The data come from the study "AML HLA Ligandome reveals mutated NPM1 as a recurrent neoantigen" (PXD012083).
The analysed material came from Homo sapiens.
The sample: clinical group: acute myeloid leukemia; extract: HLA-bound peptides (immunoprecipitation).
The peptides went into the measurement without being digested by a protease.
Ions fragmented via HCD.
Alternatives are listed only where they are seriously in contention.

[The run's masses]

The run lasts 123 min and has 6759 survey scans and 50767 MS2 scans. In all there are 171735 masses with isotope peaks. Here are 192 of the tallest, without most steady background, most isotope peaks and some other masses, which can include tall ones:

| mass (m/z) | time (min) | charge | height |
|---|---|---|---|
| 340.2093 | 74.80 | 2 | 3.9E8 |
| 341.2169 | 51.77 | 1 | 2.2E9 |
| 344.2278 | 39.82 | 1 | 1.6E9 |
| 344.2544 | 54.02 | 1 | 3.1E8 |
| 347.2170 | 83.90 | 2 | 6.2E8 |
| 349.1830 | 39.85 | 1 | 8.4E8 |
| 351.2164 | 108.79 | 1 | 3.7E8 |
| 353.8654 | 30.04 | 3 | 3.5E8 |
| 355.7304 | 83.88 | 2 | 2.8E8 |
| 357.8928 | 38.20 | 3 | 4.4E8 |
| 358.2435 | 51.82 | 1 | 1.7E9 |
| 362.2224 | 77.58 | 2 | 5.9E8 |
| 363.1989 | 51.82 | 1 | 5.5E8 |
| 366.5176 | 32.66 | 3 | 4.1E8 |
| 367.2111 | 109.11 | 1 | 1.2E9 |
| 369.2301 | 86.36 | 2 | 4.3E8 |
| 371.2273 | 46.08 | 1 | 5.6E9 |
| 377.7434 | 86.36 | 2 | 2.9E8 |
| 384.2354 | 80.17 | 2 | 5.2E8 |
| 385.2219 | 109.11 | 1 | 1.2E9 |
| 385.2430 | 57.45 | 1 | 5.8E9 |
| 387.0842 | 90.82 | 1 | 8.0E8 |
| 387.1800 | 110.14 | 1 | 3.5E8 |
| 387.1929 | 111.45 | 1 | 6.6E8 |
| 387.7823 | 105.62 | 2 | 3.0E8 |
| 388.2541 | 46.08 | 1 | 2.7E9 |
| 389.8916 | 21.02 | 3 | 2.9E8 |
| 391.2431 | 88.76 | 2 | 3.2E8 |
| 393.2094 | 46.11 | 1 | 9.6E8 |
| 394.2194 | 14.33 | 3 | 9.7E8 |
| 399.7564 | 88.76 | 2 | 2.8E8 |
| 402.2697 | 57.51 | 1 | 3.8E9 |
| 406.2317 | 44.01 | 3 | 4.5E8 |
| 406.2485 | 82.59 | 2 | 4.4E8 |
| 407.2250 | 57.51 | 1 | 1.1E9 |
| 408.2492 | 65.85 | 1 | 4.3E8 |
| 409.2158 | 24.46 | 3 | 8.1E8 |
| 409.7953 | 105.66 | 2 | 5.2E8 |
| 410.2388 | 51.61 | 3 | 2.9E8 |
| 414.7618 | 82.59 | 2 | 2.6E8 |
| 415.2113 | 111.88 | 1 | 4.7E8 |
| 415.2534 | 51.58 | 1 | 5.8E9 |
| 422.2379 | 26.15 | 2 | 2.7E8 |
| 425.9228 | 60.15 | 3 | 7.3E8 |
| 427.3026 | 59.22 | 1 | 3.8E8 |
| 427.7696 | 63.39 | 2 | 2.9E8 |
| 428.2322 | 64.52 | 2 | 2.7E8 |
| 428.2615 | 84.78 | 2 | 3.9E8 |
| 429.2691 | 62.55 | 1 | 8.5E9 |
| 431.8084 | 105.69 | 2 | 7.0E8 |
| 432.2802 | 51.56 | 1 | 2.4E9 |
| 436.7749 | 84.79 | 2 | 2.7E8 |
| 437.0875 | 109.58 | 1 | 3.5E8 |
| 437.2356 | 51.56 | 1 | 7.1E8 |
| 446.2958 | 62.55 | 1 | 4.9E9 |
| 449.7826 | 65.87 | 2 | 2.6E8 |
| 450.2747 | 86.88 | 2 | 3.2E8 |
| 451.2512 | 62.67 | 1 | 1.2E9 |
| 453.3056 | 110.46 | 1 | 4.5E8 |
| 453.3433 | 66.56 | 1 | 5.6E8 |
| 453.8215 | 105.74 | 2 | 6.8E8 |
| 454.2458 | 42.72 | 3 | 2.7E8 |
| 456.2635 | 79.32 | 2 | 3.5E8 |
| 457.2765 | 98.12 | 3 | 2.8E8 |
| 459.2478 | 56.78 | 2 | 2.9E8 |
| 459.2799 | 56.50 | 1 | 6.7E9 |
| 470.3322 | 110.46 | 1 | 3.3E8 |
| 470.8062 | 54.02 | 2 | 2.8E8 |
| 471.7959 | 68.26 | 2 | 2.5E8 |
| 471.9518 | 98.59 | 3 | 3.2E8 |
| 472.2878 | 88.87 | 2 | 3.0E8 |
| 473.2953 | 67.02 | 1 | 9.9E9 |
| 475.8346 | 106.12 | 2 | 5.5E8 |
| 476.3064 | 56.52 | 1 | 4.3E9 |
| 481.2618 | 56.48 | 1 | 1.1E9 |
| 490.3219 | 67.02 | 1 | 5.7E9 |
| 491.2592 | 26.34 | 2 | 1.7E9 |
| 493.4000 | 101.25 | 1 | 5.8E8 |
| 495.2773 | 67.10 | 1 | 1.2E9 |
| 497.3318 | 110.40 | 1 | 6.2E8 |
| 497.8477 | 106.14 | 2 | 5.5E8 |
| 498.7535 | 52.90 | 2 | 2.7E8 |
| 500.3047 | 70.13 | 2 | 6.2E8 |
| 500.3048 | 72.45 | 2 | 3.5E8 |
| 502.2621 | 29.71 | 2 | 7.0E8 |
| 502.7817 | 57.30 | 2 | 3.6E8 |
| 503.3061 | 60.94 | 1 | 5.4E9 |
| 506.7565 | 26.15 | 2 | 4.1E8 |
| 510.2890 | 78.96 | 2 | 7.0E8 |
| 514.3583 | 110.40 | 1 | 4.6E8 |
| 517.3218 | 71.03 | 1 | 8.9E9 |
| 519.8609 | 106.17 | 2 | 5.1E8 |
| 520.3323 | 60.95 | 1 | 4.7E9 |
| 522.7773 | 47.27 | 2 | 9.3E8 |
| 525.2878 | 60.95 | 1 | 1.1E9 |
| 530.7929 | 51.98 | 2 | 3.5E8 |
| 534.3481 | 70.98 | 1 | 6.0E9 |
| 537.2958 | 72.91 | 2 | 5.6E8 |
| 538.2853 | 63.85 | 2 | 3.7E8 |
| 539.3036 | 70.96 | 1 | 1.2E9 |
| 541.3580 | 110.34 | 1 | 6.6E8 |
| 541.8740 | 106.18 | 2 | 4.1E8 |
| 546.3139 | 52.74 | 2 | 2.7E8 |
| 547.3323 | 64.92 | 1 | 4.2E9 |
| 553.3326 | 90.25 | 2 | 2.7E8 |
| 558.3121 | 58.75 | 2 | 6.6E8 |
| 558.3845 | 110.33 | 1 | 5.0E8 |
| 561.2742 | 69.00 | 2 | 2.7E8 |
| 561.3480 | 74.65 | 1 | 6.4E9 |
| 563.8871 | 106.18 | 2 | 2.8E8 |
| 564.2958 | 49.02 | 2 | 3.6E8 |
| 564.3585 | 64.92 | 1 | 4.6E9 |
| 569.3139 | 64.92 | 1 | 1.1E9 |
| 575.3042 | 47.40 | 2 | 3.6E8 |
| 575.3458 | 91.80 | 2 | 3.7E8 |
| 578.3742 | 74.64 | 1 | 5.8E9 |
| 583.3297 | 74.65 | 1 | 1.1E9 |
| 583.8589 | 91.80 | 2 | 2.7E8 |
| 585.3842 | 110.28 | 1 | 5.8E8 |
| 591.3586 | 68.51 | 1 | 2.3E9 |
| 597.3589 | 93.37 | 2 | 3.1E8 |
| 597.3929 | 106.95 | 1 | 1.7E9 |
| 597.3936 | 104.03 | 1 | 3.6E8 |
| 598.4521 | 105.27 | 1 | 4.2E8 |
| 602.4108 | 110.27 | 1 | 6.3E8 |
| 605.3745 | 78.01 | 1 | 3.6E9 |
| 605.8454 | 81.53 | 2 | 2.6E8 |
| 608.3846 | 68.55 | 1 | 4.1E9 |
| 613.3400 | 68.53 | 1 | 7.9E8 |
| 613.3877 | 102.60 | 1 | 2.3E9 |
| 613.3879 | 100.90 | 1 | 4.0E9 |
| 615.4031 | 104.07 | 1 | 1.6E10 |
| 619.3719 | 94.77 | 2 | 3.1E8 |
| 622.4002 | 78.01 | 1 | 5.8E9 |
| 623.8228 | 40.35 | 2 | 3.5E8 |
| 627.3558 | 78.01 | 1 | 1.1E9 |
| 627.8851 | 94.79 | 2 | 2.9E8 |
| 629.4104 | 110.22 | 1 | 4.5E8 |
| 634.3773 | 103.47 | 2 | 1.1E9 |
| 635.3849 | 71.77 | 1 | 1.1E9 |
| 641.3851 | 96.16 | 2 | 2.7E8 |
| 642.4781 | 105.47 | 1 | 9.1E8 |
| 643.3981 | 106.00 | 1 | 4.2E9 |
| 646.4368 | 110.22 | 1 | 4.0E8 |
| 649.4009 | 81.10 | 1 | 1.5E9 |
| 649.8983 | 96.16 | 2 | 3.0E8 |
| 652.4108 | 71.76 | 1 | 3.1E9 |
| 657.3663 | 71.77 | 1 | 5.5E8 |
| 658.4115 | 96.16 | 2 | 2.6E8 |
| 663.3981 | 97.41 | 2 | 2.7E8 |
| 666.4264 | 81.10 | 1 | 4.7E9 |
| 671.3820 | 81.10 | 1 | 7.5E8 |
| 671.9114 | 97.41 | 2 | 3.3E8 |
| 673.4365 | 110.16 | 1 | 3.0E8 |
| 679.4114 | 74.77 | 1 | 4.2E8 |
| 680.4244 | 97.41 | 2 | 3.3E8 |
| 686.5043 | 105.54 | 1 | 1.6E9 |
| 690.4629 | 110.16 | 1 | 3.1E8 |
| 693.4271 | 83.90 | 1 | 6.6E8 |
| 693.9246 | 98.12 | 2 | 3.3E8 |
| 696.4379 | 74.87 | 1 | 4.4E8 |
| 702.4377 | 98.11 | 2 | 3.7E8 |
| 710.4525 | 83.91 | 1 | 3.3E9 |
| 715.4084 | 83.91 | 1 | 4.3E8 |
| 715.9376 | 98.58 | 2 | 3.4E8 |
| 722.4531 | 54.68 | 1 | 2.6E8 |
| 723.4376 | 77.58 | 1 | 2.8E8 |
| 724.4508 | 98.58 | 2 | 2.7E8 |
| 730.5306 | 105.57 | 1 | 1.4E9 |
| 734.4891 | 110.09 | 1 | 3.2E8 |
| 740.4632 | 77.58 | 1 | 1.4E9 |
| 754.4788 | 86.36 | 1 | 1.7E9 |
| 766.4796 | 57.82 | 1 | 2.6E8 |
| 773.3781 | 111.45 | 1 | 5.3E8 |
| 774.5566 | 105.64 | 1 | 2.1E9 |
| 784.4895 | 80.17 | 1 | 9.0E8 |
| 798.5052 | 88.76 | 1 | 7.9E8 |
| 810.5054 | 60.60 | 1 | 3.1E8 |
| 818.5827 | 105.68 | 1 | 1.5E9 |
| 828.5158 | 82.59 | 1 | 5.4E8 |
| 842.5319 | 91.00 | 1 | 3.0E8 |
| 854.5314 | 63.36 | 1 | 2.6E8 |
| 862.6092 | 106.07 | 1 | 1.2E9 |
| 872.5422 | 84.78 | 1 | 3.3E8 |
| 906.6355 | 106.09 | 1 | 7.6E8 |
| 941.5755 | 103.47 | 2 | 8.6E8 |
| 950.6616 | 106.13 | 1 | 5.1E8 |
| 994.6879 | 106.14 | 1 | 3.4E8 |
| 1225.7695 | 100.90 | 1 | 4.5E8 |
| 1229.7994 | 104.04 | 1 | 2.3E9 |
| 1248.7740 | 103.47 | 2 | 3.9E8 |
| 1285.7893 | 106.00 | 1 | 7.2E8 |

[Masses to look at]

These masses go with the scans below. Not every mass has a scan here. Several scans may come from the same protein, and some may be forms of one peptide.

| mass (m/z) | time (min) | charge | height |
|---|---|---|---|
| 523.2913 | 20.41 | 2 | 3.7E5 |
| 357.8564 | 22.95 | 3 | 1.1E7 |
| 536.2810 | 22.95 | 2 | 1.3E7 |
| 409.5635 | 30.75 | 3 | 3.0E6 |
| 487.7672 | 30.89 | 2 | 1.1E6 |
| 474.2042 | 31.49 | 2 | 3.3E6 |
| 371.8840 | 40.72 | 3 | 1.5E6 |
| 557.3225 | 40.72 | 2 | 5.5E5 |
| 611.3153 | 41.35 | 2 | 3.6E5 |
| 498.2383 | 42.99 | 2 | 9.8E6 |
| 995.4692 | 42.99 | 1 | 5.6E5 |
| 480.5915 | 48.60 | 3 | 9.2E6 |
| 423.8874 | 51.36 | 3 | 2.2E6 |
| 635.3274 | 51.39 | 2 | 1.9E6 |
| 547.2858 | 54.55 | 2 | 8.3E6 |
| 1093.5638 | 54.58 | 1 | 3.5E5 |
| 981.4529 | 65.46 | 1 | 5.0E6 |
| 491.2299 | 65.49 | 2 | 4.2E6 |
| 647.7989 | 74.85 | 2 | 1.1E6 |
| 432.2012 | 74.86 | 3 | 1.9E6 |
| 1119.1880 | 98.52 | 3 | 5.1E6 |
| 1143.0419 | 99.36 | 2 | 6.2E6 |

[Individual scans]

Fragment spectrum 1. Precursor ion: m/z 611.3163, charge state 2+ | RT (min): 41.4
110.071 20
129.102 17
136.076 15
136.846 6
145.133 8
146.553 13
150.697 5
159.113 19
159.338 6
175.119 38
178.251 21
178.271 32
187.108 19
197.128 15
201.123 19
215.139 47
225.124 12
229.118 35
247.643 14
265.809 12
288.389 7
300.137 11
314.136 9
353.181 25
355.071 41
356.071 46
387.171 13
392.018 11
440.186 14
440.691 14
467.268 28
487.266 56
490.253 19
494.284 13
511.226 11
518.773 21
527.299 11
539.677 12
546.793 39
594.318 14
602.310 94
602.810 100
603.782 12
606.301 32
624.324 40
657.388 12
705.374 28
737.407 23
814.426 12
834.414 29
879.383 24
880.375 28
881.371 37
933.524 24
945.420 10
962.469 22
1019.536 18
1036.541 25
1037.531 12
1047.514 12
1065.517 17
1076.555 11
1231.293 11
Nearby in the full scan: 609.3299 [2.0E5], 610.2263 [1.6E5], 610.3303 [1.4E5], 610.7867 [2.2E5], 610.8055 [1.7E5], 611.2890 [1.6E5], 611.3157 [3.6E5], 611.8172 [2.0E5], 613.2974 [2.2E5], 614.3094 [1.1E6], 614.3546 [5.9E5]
Likeliest peptide: not identified

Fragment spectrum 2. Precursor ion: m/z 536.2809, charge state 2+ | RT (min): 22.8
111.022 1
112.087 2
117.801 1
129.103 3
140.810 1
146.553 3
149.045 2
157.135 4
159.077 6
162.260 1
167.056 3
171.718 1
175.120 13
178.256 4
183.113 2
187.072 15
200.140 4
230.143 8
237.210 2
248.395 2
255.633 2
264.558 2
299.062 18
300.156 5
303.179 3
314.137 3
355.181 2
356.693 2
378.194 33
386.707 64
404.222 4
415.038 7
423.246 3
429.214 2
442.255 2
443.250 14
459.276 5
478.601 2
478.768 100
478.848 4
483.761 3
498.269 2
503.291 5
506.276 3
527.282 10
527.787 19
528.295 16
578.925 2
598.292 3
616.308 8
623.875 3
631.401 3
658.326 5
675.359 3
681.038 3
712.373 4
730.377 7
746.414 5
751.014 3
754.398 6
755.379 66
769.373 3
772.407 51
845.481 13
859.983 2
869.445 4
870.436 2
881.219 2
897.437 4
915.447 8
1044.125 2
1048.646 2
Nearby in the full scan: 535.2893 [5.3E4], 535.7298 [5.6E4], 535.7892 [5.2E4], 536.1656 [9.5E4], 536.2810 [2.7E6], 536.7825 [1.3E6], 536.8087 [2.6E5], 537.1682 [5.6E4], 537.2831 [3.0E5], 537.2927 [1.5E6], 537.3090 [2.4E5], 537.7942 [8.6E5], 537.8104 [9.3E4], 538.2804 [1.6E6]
Likeliest peptide: DAIPSERQR
Estimated confidence: 0.99
From: Interferon regulatory factor 8 (IRF8, Q02556)
Assigned peaks: 175.120 = y1 | 303.179 = y2 | 459.276 = y3 | 675.359 = y5 | 772.407 = y6 | 386.707 = y6++ | 443.250 = y7++ | 478.768 = y8++ | 187.072 = b2 | 300.156 = b3 | 897.437 = b8 | 442.255 = y3-NH3 | 658.326 = y5-NH3 | 754.398 = y6-H2O | 755.379 = y6-NH3 | 378.194 = y6-NH3++ | 159.077 = a2 | 869.445 = a8 | 527.282 = prec-H2O++ | 314.137 = int PSE | 598.292 = int PSERQ | 112.087 = imm R-NH3

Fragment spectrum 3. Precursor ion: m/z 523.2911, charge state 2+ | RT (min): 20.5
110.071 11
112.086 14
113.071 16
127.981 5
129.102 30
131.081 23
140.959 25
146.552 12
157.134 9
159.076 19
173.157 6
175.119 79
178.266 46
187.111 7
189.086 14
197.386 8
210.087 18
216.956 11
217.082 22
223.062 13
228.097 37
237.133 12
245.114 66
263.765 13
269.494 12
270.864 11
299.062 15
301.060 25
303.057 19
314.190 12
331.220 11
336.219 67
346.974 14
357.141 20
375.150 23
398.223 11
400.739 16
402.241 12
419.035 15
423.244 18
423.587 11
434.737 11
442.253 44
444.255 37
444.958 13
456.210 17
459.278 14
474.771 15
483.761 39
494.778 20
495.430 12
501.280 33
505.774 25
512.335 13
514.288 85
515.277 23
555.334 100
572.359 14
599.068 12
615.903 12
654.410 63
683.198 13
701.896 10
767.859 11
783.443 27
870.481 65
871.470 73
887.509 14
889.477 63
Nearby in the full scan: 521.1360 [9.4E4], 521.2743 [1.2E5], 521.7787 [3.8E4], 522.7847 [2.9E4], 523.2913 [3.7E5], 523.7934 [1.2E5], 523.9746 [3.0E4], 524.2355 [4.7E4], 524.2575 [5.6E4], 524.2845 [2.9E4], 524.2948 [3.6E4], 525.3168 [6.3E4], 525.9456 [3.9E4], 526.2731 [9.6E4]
Likeliest peptide: GTSEVIQRR
Estimated confidence: 0.99
From: Paired amphipathic helix protein Sin3b (SIN3B, O75182)
Assigned peaks: 175.119 = y1 | 331.220 = y2 | 459.278 = y3 | 572.359 = y4 | 336.219 = y5++ | 400.739 = y6++ | 887.509 = y7 | 444.255 = y7++ | 494.778 = y8++ | 159.076 = b2 | 375.150 = b4 | 871.470 = b8 | 314.190 = y2-NH3 | 442.253 = y3-NH3 | 555.334 = y4-NH3 | 654.410 = y5-NH3 | 783.443 = y6-NH3 | 870.481 = y7-NH3 | 228.097 = b3-H2O | 357.141 = b4-H2O | 456.210 = b5-H2O | 131.081 = a2 | 514.288 = prec-H2O++ | 189.086 = int TS | 217.082 = int SE | 112.086 = imm R-NH3

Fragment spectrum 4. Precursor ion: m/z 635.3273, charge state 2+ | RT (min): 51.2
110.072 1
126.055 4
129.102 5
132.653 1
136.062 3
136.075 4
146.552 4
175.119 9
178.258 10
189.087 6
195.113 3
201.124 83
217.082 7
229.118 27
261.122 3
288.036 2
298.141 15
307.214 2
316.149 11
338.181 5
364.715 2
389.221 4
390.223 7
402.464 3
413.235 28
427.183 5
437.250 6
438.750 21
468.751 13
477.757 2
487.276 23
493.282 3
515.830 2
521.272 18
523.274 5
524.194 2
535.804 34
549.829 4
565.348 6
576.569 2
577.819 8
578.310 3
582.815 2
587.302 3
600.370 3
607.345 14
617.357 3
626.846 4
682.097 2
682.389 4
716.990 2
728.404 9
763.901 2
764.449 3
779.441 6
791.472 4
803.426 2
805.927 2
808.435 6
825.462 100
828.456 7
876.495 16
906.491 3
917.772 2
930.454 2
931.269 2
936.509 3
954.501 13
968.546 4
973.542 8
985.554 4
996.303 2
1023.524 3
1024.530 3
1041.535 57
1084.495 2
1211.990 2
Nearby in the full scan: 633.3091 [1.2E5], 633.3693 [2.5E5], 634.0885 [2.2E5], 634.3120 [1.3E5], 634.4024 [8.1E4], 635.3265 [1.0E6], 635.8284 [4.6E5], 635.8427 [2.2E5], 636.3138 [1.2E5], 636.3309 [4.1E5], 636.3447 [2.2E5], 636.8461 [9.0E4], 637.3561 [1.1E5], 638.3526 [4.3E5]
Likeliest peptide: DISEPYKVYR
Estimated confidence: 0.99
From: Interferon regulatory factor 8 (IRF8, Q02556)
Assigned peaks: 175.119 = y1 | 338.181 = y2 | 437.250 = y3 | 565.348 = y4 | 728.404 = y5 | 825.462 = y6 | 413.235 = y6++ | 954.501 = y7 | 477.757 = y7++ | 1041.535 = y8 | 521.272 = y8++ | 577.819 = y9++ | 229.118 = b2 | 316.149 = b3 | 808.435 = y6-NH3 | 468.751 = y7-H2O++ | 1023.524 = y8-H2O | 298.141 = b3-H2O | 427.183 = b4-H2O | 201.124 = a2 | 189.087 = int SE-CO | 217.082 = int SE | 261.122 = int PY | 389.221 = int PYK | 136.075 = imm Y

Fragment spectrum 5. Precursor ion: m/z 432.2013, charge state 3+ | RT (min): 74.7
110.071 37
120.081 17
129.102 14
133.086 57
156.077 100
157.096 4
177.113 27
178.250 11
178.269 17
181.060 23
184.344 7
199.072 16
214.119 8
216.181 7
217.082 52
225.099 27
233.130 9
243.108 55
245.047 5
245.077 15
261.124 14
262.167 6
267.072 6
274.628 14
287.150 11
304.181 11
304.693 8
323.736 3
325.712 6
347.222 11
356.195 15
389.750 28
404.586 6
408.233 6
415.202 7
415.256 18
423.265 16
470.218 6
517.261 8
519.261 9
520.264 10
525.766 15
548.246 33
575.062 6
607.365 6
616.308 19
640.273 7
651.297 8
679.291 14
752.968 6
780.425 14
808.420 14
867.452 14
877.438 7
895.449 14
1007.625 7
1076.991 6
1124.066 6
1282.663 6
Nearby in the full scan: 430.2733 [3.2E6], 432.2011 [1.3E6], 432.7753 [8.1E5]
Likeliest peptide: DEFRMPYLSH
Estimated confidence: 0.99
From: Double-stranded RNA-binding protein Staufen homolog 1 (STAU1, O95793)
Assigned peaks: 156.077 = y1 | 243.108 = y2 | 356.195 = y3 | 519.261 = y4 | 616.308 = y5 | 525.766 = y8++ | 245.077 = b2 | 548.246 = b4 | 274.628 = b4++ | 679.291 = b5 | 225.099 = y2-H2O | 217.082 = a2 | 651.297 = a5 | 233.130 = int PY-CO | 261.124 = int PY | 110.071 = imm H | 120.081 = imm F

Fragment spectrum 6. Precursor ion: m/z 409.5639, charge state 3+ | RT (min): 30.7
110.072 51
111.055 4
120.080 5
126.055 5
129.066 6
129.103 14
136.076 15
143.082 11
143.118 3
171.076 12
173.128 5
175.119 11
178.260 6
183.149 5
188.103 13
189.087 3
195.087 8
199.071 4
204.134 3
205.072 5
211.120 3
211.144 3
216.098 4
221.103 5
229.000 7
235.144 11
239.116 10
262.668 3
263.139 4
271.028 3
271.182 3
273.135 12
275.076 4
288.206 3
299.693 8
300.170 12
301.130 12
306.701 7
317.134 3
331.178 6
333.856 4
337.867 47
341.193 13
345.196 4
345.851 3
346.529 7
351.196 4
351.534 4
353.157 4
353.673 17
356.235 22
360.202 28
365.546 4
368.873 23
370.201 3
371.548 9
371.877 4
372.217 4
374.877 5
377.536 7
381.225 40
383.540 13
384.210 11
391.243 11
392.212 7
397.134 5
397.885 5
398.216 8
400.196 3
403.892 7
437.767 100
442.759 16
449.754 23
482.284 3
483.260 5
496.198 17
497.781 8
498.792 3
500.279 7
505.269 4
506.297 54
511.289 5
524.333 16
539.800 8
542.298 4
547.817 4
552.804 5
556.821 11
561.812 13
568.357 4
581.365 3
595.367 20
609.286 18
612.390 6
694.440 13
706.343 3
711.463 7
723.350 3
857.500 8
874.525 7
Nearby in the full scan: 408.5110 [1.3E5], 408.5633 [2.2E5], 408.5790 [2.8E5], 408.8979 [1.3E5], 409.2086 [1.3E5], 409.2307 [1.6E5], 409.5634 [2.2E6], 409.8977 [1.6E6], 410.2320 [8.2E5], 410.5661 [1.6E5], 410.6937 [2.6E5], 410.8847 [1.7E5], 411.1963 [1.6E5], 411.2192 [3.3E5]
Likeliest peptide: NTHYVAPRRL
Estimated confidence: 0.65
Lower-ranked matches: NTHYVAPRRI (0.35)
I/L variants: identical fragment masses.
From: SWI/SNF-related matrix-associated actin-dependent regulator of chromatin subfamily A member 4 (SMARCA4, P51532) (or a close relative)
Assigned peaks, taking the likeliest candidate: 288.206 = y2 | 271.182 = y4++ | 612.390 = y5 | 306.701 = y5++ | 711.463 = y6 | 356.235 = y6++ | 874.525 = y7 | 437.767 = y7++ | 506.297 = y8++ | 337.867 = y8+++ | 556.821 = y9++ | 371.548 = y9+++ | 216.098 = b2 | 353.157 = b3 | 524.333 = y4-NH3 | 262.668 = y4-NH3++ | 595.367 = y5-NH3 | 694.440 = y6-NH3 | 857.500 = y7-NH3 | 497.781 = y8-NH3++ | 547.817 = y9-H2O++ | 199.071 = b2-NH3 | 188.103 = a2 | 403.892 = prec-NH3+++ | 400.196 = int HYV | 110.072 = imm H | 136.076 = imm Y

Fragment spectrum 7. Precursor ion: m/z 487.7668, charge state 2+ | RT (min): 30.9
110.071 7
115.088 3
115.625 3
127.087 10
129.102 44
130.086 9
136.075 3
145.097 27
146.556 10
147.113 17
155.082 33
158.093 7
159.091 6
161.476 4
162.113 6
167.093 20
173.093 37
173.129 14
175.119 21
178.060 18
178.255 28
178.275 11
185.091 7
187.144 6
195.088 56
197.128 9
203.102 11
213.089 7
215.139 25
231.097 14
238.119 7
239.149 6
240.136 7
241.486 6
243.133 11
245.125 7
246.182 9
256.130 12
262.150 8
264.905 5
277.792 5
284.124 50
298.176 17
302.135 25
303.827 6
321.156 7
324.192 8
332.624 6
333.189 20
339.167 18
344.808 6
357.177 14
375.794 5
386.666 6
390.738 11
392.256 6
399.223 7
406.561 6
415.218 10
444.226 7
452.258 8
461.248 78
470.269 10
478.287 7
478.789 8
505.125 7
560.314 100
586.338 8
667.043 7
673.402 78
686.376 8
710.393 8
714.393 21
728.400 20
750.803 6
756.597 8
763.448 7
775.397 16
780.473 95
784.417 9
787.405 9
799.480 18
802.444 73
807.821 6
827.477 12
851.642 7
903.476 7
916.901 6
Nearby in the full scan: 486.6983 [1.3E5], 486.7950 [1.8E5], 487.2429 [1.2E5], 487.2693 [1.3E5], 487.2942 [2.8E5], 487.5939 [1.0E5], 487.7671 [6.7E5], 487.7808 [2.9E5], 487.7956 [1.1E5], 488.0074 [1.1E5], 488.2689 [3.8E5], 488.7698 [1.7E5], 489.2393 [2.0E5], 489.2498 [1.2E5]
Likeliest peptide: ATELVQASR
Estimated confidence: 0.99
From: Talin-1 (TLN1, Q9Y490)
Assigned peaks: 175.119 = y1 | 262.150 = y2 | 333.189 = y3 | 461.248 = y4 | 560.314 = y5 | 673.402 = y6 | 802.444 = y7 | 903.476 = y8 | 173.093 = b2 | 302.135 = b3 | 415.218 = b4 | 158.093 = y1-NH3 | 245.125 = y2-NH3 | 444.226 = y4-NH3 | 155.082 = b2-H2O | 284.124 = b3-H2O | 145.097 = a2 | 203.102 = int TE-CO | 213.089 = int TE-H2O | 215.139 = int EL-CO | 231.097 = int TE | 243.133 = int EL

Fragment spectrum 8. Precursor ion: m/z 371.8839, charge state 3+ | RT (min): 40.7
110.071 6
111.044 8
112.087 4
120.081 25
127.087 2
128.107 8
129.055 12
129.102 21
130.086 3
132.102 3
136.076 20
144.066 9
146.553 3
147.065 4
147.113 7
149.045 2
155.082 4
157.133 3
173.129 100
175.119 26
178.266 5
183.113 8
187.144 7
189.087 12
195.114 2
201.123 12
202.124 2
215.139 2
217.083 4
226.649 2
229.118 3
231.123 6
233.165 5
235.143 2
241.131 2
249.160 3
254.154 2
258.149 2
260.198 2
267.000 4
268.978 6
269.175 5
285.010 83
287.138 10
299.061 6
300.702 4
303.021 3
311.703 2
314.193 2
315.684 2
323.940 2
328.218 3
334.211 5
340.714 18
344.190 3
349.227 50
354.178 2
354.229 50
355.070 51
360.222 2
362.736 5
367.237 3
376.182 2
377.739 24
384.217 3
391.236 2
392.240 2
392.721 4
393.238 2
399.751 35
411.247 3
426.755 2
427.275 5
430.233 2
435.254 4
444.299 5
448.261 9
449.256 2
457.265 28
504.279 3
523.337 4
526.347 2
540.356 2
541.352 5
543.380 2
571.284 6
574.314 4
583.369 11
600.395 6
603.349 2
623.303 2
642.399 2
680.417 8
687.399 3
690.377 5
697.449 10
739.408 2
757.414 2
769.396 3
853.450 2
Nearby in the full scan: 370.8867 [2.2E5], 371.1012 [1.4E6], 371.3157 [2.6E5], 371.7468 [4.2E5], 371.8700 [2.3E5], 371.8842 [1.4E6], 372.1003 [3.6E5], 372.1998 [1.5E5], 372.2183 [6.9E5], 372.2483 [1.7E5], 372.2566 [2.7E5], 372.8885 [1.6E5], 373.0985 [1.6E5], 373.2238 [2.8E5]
Likeliest peptide: SIDTPGVIRR
Estimated confidence: 0.99
From: Paired amphipathic helix protein Sin3b (SIN3B, O75182)
Assigned peaks: 175.119 = y1 | 600.395 = y5 | 300.702 = y5++ | 697.449 = y6 | 349.227 = y6++ | 399.751 = y7++ | 457.265 = y8++ | 201.123 = b2 | 314.193 = y2-NH3 | 427.275 = y3-NH3 | 526.347 = y4-NH3 | 583.369 = y5-NH3 | 680.417 = y6-NH3 | 340.714 = y6-NH3++ | 391.236 = y7-NH3++ | 448.261 = y8-H2O++ | 183.113 = b2-H2O | 173.129 = a2 | 367.237 = int PGVI | 523.337 = int PGVIR | 112.087 = imm R-NH3 | 202.124 = b2 iso1

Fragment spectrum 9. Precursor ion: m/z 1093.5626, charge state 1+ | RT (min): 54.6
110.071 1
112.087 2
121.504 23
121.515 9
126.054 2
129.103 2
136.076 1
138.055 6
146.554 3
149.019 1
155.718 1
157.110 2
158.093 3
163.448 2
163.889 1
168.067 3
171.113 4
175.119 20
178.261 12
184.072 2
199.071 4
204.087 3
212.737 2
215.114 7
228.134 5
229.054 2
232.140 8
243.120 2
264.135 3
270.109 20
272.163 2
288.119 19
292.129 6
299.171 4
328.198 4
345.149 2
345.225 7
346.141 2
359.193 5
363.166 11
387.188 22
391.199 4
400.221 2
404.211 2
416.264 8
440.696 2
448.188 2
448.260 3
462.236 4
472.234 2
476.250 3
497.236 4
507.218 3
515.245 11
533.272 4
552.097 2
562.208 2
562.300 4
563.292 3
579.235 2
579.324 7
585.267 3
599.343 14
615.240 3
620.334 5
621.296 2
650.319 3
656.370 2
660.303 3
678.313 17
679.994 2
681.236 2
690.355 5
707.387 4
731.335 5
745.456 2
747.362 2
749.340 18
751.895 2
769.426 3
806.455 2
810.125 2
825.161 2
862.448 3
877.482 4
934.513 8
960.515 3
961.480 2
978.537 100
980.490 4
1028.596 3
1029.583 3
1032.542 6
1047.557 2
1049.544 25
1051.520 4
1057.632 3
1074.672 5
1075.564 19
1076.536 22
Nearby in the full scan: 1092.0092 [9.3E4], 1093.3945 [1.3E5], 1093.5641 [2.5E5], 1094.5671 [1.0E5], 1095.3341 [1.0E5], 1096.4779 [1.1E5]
Likeliest peptide: DTAVQYAIGR
Estimated confidence: 0.99
From: Cleavage stimulation factor subunit 1 (CSTF1, Q05048)
Assigned peaks: 175.119 = y1 | 232.140 = y2 | 345.225 = y3 | 416.264 = y4 | 579.324 = y5 | 707.387 = y6 | 806.455 = y7 | 877.482 = y8 | 978.537 = y9 | 288.119 = b3 | 387.188 = b4 | 515.245 = b5 | 678.313 = b6 | 749.340 = b7 | 862.448 = b8 | 157.110 = y1-H2O | 562.300 = y5-NH3 | 690.355 = y6-NH3 | 960.515 = y9-H2O | 497.236 = b5-H2O | 660.303 = b6-H2O | 731.335 = b7-H2O | 359.193 = a4 | 650.319 = a6 | 1075.564 = prec-H2O | 1076.536 = prec-NH3 | 171.113 = int AV | 228.134 = int VQ | 264.135 = int QY-CO | 272.163 = int TAV | 292.129 = int QY | 299.171 = int AVQ | 363.166 = int QYA | 391.199 = int VQY | 400.221 = int TAVQ | 462.236 = int AVQY | 476.250 = int QYAI | 112.087 = imm R-NH3 | 136.076 = imm Y

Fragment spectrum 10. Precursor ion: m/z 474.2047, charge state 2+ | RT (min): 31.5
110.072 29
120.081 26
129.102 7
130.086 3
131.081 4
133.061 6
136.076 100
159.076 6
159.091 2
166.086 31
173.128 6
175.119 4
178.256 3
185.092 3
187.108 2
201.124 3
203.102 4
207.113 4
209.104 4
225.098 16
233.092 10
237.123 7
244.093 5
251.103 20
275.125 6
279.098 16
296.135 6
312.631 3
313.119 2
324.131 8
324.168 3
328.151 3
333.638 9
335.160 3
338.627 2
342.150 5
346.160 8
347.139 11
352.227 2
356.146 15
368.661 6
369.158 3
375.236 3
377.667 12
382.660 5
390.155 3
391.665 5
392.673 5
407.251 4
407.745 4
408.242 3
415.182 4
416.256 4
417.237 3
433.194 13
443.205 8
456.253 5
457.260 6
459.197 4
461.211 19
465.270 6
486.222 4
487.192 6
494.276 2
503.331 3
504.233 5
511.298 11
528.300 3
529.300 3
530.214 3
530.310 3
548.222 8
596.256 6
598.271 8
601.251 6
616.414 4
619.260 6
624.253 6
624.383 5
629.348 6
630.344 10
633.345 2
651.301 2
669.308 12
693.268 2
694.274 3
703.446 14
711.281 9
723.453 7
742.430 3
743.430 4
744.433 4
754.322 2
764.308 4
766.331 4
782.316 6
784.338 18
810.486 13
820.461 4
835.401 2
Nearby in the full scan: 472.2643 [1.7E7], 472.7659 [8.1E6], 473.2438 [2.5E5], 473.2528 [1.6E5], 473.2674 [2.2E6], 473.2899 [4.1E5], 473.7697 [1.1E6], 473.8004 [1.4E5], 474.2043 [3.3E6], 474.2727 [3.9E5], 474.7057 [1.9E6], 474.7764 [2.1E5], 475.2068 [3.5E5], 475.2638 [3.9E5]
Likeliest peptide: YDAHHSAF
Estimated confidence: 0.99
From: Interferon regulatory factor 8 (IRF8, Q02556)
Assigned peaks: 166.086 = y1 | 237.123 = y2 | 461.211 = y4 | 598.271 = y5 | 669.308 = y6 | 335.160 = y6++ | 784.338 = y7 | 392.673 = y7++ | 279.098 = b2 | 487.192 = b4 | 624.253 = b5 | 312.631 = b5++ | 711.281 = b6 | 356.146 = b6++ | 782.316 = b7 | 391.665 = b7++ | 443.205 = y4-H2O | 651.301 = y6-H2O | 766.331 = y7-H2O | 693.268 = b6-H2O | 347.139 = b6-H2O++ | 764.308 = b7-H2O | 382.660 = b7-H2O++ | 251.103 = a2 | 459.197 = a4 | 596.256 = a5 | 754.322 = a7 | 131.081 = int SA-CO | 159.076 = int SA | 209.104 = int AH | 225.098 = int HS | 275.125 = int HH | 296.135 = int HSA | 324.131 = int DAH | 346.160 = int AHH | 433.194 = int AHHS | 110.072 = imm H | 120.081 = imm F | 136.076 = imm Y

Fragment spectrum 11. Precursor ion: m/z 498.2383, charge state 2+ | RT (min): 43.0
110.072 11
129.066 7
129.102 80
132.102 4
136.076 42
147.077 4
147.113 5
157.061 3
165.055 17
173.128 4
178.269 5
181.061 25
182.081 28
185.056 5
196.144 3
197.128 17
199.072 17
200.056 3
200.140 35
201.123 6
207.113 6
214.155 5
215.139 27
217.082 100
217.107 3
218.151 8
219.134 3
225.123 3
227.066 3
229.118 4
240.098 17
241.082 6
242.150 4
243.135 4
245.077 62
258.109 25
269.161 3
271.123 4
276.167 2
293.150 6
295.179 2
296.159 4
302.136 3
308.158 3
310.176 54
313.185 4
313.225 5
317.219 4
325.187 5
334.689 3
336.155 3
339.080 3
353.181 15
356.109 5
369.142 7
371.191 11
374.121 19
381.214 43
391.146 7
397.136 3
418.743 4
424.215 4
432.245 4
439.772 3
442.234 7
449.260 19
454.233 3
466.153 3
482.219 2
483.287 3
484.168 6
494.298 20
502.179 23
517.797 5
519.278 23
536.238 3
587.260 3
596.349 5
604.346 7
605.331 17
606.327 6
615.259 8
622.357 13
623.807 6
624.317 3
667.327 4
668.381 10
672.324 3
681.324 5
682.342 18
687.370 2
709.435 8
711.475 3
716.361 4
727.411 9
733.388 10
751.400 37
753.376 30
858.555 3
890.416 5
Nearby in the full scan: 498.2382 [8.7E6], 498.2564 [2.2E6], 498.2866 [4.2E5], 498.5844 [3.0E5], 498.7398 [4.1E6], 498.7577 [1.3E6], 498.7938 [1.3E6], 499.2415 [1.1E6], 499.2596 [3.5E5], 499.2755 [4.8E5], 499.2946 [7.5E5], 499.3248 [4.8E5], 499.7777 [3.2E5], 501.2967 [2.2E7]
Likeliest peptide: DEEQIAKY
Estimated confidence: 0.99
From: ESF1 homolog (ESF1, Q9H501)
Assigned peaks: 182.081 = y1 | 310.176 = y2 | 381.214 = y3 | 494.298 = y4 | 622.357 = y5 | 751.400 = y6 | 245.077 = b2 | 374.121 = b3 | 502.179 = b4 | 615.259 = b5 | 293.150 = y2-NH3 | 605.331 = y5-NH3 | 733.388 = y6-H2O | 227.066 = b2-H2O | 356.109 = b3-H2O | 484.168 = b4-H2O | 217.082 = a2 | 200.140 = int AK | 214.155 = int QI-CO | 240.098 = int EQ-H2O | 242.150 = int QI | 258.109 = int EQ | 313.185 = int QIA | 313.225 = int IAK | 353.181 = int EQI-H2O | 371.191 = int EQI | 136.076 = imm Y
Likely also present: EIAYSDVAK [z=2] - 147.113 = y1 | 218.151 = y2 | 243.135 = b2 | 317.219 = y3 | 432.245 = y4 | 519.278 = y5 | 682.342 = y6 | 753.376 = y7

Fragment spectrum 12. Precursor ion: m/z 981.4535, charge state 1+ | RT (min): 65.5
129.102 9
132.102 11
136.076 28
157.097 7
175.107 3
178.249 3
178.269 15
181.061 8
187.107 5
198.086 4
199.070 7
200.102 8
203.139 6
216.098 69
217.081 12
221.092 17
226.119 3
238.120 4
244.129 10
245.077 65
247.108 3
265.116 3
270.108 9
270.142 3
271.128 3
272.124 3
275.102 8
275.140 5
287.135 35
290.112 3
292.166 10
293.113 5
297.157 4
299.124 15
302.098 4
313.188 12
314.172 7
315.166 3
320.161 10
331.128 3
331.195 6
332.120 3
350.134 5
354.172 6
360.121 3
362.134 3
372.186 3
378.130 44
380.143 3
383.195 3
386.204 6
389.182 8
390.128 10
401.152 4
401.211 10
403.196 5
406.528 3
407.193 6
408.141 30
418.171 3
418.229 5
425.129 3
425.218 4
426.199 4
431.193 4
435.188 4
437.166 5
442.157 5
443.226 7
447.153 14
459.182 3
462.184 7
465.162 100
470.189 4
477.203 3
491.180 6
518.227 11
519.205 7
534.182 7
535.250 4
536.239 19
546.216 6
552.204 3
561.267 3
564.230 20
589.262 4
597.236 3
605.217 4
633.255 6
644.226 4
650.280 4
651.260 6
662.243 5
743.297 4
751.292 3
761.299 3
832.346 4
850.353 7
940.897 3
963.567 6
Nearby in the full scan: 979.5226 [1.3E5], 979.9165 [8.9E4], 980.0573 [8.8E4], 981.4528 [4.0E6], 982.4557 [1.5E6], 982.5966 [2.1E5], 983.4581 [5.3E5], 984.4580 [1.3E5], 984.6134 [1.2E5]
Likeliest peptide: DEYGVSQAL
Estimated confidence: 0.99
From: SWI/SNF-related matrix-associated actin-dependent regulator of chromatin subfamily A member 4 (SMARCA4, P51532)
Assigned peaks: 132.102 = y1 | 203.139 = y2 | 331.195 = y3 | 418.229 = y4 | 245.077 = b2 | 408.141 = b3 | 465.162 = b4 | 564.230 = b5 | 651.260 = b6 | 850.353 = b8 | 313.188 = y3-H2O | 447.153 = b4-H2O | 546.216 = b5-H2O | 633.255 = b6-H2O | 832.346 = b8-H2O | 217.081 = a2 | 380.143 = a3 | 437.166 = a4 | 536.239 = a5 | 226.119 = int GVS-H2O | 244.129 = int GVS | 287.135 = int SQA | 297.157 = int VSQ-H2O | 315.166 = int VSQ | 320.161 = int YGV | 350.134 = int EYG | 372.186 = int GVSQ | 386.204 = int VSQA | 407.193 = int YGVS | 136.076 = imm Y

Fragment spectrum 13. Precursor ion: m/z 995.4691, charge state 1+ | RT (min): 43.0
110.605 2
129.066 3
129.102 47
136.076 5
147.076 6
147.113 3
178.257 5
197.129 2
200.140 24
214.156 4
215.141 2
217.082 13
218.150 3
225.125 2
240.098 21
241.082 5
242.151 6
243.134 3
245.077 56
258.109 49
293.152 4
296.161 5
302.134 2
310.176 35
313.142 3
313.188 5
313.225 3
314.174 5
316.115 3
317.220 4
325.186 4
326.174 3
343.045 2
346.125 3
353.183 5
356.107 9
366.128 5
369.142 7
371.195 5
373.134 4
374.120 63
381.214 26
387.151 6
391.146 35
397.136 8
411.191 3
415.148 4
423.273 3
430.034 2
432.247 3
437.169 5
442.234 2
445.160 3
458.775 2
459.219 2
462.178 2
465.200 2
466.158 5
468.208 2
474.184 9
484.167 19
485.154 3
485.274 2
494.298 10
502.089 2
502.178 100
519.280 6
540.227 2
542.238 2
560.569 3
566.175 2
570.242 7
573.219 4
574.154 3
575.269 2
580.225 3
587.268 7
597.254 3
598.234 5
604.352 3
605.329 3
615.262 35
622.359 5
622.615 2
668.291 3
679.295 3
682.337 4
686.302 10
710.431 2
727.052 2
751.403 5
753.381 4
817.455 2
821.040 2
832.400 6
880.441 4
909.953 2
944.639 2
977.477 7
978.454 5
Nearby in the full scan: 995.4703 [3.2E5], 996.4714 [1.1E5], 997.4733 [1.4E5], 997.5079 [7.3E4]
The same neutral mass as scan 11, in a different charge state and at about the same time. Shared peaks include scan 11's b3, b4, b5, y2, y3, y4, y5 and y6.
Likeliest peptide: DEEQIAKY
Estimated confidence: 0.99
From: ESF1 homolog (ESF1, Q9H501)
Assigned peaks: 310.176 = y2 | 381.214 = y3 | 494.298 = y4 | 622.359 = y5 | 751.403 = y6 | 880.441 = y7 | 245.077 = b2 | 374.120 = b3 | 502.178 = b4 | 615.262 = b5 | 686.302 = b6 | 605.329 = y5-NH3 | 484.167 = b4-H2O | 485.154 = b4-NH3 | 597.254 = b5-H2O | 598.234 = b5-NH3 | 668.291 = b6-H2O | 217.082 = a2 | 346.125 = a3 | 474.184 = a4 | 587.268 = a5 | 200.140 = int AK | 214.156 = int QI-CO | 240.098 = int EQ-H2O | 242.151 = int QI | 258.109 = int EQ | 313.188 = int QIA | 313.225 = int IAK | 353.183 = int EQI-H2O | 369.142 = int EEQ-H2O | 371.195 = int EQI | 387.151 = int EEQ | 136.076 = imm Y
Likely also present: EIAYSDVAK [z=1] - 147.113 = y1 | 218.150 = y2 | 243.134 = b2 | 314.174 = b3 | 317.220 = y3 | 432.247 = y4 | 519.280 = y5 | 679.295 = b6 | 682.337 = y6 | 753.381 = y7

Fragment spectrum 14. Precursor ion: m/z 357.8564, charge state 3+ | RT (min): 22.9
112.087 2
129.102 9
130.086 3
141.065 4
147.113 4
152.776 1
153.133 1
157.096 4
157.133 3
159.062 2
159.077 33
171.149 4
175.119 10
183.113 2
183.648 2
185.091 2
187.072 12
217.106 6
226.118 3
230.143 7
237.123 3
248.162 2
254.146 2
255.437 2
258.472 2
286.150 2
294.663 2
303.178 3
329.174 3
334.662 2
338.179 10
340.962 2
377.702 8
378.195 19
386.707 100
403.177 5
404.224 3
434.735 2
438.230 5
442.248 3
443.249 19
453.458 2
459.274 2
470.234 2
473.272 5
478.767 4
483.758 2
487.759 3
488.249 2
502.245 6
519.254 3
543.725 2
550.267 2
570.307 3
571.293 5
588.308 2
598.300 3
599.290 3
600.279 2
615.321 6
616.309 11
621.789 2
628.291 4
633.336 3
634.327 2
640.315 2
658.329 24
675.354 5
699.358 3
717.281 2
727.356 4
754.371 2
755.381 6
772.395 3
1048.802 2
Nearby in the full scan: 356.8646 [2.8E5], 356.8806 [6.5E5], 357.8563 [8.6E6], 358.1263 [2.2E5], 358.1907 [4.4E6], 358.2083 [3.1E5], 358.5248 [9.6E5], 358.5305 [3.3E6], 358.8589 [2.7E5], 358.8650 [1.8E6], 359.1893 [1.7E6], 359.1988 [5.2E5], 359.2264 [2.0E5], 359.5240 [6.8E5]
Same neutral mass as scan 2, at another charge and at about the same time. Recurring here: that scan's b2, y1, y2, y3, y5, y6++, y7++ and y8++.
Likeliest peptide: DAIPSERQR
Estimated confidence: 0.99
From: Interferon regulatory factor 8 (IRF8, Q02556)
Assigned peaks: 175.119 = y1 | 303.178 = y2 | 459.274 = y3 | 230.143 = y3++ | 294.663 = y4++ | 675.354 = y5 | 338.179 = y5++ | 386.707 = y6++ | 443.249 = y7++ | 478.767 = y8++ | 187.072 = b2 | 286.150 = y2-NH3 | 442.248 = y3-NH3 | 570.307 = y4-H2O | 571.293 = y4-NH3 | 658.329 = y5-NH3 | 329.174 = y5-H2O++ | 755.381 = y6-NH3 | 377.702 = y6-H2O++ | 378.195 = y6-NH3++ | 434.735 = y7-NH3++ | 159.077 = a2 | 157.096 = int PS-CO | 185.091 = int PS | 470.234 = int PSER | 112.087 = imm R-NH3

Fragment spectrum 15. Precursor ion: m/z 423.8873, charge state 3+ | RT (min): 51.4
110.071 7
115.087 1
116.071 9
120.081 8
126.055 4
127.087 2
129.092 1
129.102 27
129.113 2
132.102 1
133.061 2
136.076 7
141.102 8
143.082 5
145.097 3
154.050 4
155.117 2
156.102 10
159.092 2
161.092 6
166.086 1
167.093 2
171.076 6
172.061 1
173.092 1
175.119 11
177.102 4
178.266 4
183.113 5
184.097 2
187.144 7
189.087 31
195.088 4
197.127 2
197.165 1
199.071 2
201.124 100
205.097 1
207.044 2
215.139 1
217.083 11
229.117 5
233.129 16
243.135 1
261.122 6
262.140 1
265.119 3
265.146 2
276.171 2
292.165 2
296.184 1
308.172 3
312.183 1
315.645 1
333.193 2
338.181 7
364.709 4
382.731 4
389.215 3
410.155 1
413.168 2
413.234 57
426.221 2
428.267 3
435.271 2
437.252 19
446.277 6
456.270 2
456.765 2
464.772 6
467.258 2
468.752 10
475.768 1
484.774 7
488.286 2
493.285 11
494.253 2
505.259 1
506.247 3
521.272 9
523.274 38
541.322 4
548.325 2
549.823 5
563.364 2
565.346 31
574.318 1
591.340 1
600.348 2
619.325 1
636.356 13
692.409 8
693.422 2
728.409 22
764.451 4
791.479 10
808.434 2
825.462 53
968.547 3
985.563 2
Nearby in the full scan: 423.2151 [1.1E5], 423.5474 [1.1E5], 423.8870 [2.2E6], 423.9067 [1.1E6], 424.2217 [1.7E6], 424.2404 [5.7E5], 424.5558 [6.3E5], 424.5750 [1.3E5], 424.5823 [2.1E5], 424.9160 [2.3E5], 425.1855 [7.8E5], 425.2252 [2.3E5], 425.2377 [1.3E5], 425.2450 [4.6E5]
The same neutral mass as scan 4, at another charge and at about the same time. Shared peaks include scan 4's y1, y2, y3, y4, y5, y6, y6++ and y8++.
Likeliest peptide: DISEPYKVYR
Estimated confidence: 0.99
From: Interferon regulatory factor 8 (IRF8, Q02556)
Assigned peaks: 175.119 = y1 | 338.181 = y2 | 437.252 = y3 | 565.346 = y4 | 728.409 = y5 | 364.709 = y5++ | 825.462 = y6 | 413.234 = y6++ | 521.272 = y8++ | 229.117 = b2 | 808.434 = y6-NH3 | 468.752 = y7-H2O++ | 201.124 = a2 | 189.087 = int SE-CO | 199.071 = int SE-H2O | 217.083 = int SE | 233.129 = int PY-CO | 261.122 = int PY | 292.165 = int YK | 389.215 = int PYK | 488.286 = int PYKV | 129.113 = imm R | 136.076 = imm Y

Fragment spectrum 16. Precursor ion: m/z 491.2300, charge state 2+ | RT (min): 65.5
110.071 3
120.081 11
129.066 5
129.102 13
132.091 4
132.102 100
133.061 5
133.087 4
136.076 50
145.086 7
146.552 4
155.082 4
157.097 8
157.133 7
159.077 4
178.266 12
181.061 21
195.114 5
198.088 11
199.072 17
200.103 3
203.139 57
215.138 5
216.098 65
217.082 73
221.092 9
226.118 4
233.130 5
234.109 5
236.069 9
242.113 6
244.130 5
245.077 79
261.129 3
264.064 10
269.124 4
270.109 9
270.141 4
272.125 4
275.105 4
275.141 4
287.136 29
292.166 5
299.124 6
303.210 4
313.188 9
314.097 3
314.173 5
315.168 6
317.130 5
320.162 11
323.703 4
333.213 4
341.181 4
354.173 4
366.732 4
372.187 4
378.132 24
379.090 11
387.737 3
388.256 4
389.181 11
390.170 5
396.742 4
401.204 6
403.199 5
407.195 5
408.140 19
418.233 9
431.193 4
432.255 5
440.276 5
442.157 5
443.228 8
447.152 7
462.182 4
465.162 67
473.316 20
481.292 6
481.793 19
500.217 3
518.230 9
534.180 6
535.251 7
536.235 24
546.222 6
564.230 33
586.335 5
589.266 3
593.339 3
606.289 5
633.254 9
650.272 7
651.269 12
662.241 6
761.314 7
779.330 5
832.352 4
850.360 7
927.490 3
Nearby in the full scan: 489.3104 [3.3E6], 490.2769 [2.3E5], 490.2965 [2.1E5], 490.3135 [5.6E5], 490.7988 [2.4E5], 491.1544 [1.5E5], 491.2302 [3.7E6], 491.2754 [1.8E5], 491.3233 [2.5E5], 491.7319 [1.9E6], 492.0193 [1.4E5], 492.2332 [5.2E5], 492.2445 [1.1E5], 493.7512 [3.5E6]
Same neutral mass as scan 12, in a different charge state and at about the same time. The peaks in common include scan 12's b3, b4, b5, b6, b8, y1, y2 and y4.
Likeliest peptide: DEYGVSQAL
Estimated confidence: 0.99
From: SWI/SNF-related matrix-associated actin-dependent regulator of chromatin subfamily A member 4 (SMARCA4, P51532)
Assigned peaks: 132.102 = y1 | 203.139 = y2 | 418.233 = y4 | 245.077 = b2 | 408.140 = b3 | 465.162 = b4 | 564.230 = b5 | 651.269 = b6 | 779.330 = b7 | 850.360 = b8 | 313.188 = y3-H2O | 314.173 = y3-NH3 | 401.204 = y4-NH3 | 447.152 = b4-H2O | 546.222 = b5-H2O | 633.254 = b6-H2O | 761.314 = b7-H2O | 832.352 = b8-H2O | 217.082 = a2 | 536.235 = a5 | 129.102 = int GV-CO | 157.097 = int GV | 198.088 = int SQ-H2O | 200.103 = int QA | 216.098 = int SQ | 221.092 = int YG | 226.118 = int GVS-H2O | 244.130 = int GVS | 269.124 = int SQA-H2O | 287.136 = int SQA | 315.168 = int VSQ | 320.162 = int YGV | 372.187 = int GVSQ | 407.195 = int YGVS | 136.076 = imm Y

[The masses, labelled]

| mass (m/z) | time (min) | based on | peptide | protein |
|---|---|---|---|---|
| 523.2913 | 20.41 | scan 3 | GTSEVIQRR | SIN3B |
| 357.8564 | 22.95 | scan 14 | DAIPSERQR | IRF8 |
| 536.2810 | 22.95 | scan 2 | DAIPSERQR | IRF8 |
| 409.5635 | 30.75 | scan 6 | NTHYVAPRRL (I or L uncertain) | SMARCA4 (or a close relative) |
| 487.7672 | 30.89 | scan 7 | ATELVQASR | TLN1 |
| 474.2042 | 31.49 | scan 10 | YDAHHSAF | IRF8 |
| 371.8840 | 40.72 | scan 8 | SIDTPGVIRR | SIN3B |
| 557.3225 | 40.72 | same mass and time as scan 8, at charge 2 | SIDTPGVIRR | SIN3B |
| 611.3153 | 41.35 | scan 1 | not assigned | - |
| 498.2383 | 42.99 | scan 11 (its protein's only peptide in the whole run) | DEEQIAKY | ESF1 (rests on one peptide) |
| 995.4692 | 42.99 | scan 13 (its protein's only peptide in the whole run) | DEEQIAKY | ESF1 (rests on one peptide) |
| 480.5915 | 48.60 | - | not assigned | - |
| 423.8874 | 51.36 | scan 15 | DISEPYKVYR | IRF8 |
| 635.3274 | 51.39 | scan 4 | DISEPYKVYR | IRF8 |
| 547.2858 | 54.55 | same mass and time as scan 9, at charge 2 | DTAVQYAIGR | CSTF1 |
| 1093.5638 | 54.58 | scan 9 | DTAVQYAIGR | CSTF1 |
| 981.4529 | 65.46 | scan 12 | DEYGVSQAL | SMARCA4 |
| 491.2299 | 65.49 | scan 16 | DEYGVSQAL | SMARCA4 |
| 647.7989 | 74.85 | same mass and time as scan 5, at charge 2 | DEFRMPYLSH | STAU1 |
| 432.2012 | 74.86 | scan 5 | DEFRMPYLSH | STAU1 |
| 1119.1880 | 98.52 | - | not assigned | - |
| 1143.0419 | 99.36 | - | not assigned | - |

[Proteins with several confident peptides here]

- Scans 2, 4, 10, 14 and 15: 3 peptides of Interferon regulatory factor 8 (IRF8, Q02556). These scans cover residues 102-111, 195-202 and 256-264 of its 426 residues.
- Scans 3 and 8: 2 peptides of Paired amphipathic helix protein Sin3b (SIN3B, O75182). These scans cover residues 76-85 and 534-542 of its 1162 residues.
- Scans 6, 12 and 16: 2 peptides of SWI/SNF-related matrix-associated actin-dependent regulator of chromatin subfamily A member 4 (SMARCA4, P51532). These scans cover residues 716-724 and 898-907 of its 1647 residues. 1 of the peptides could also come from a close relative.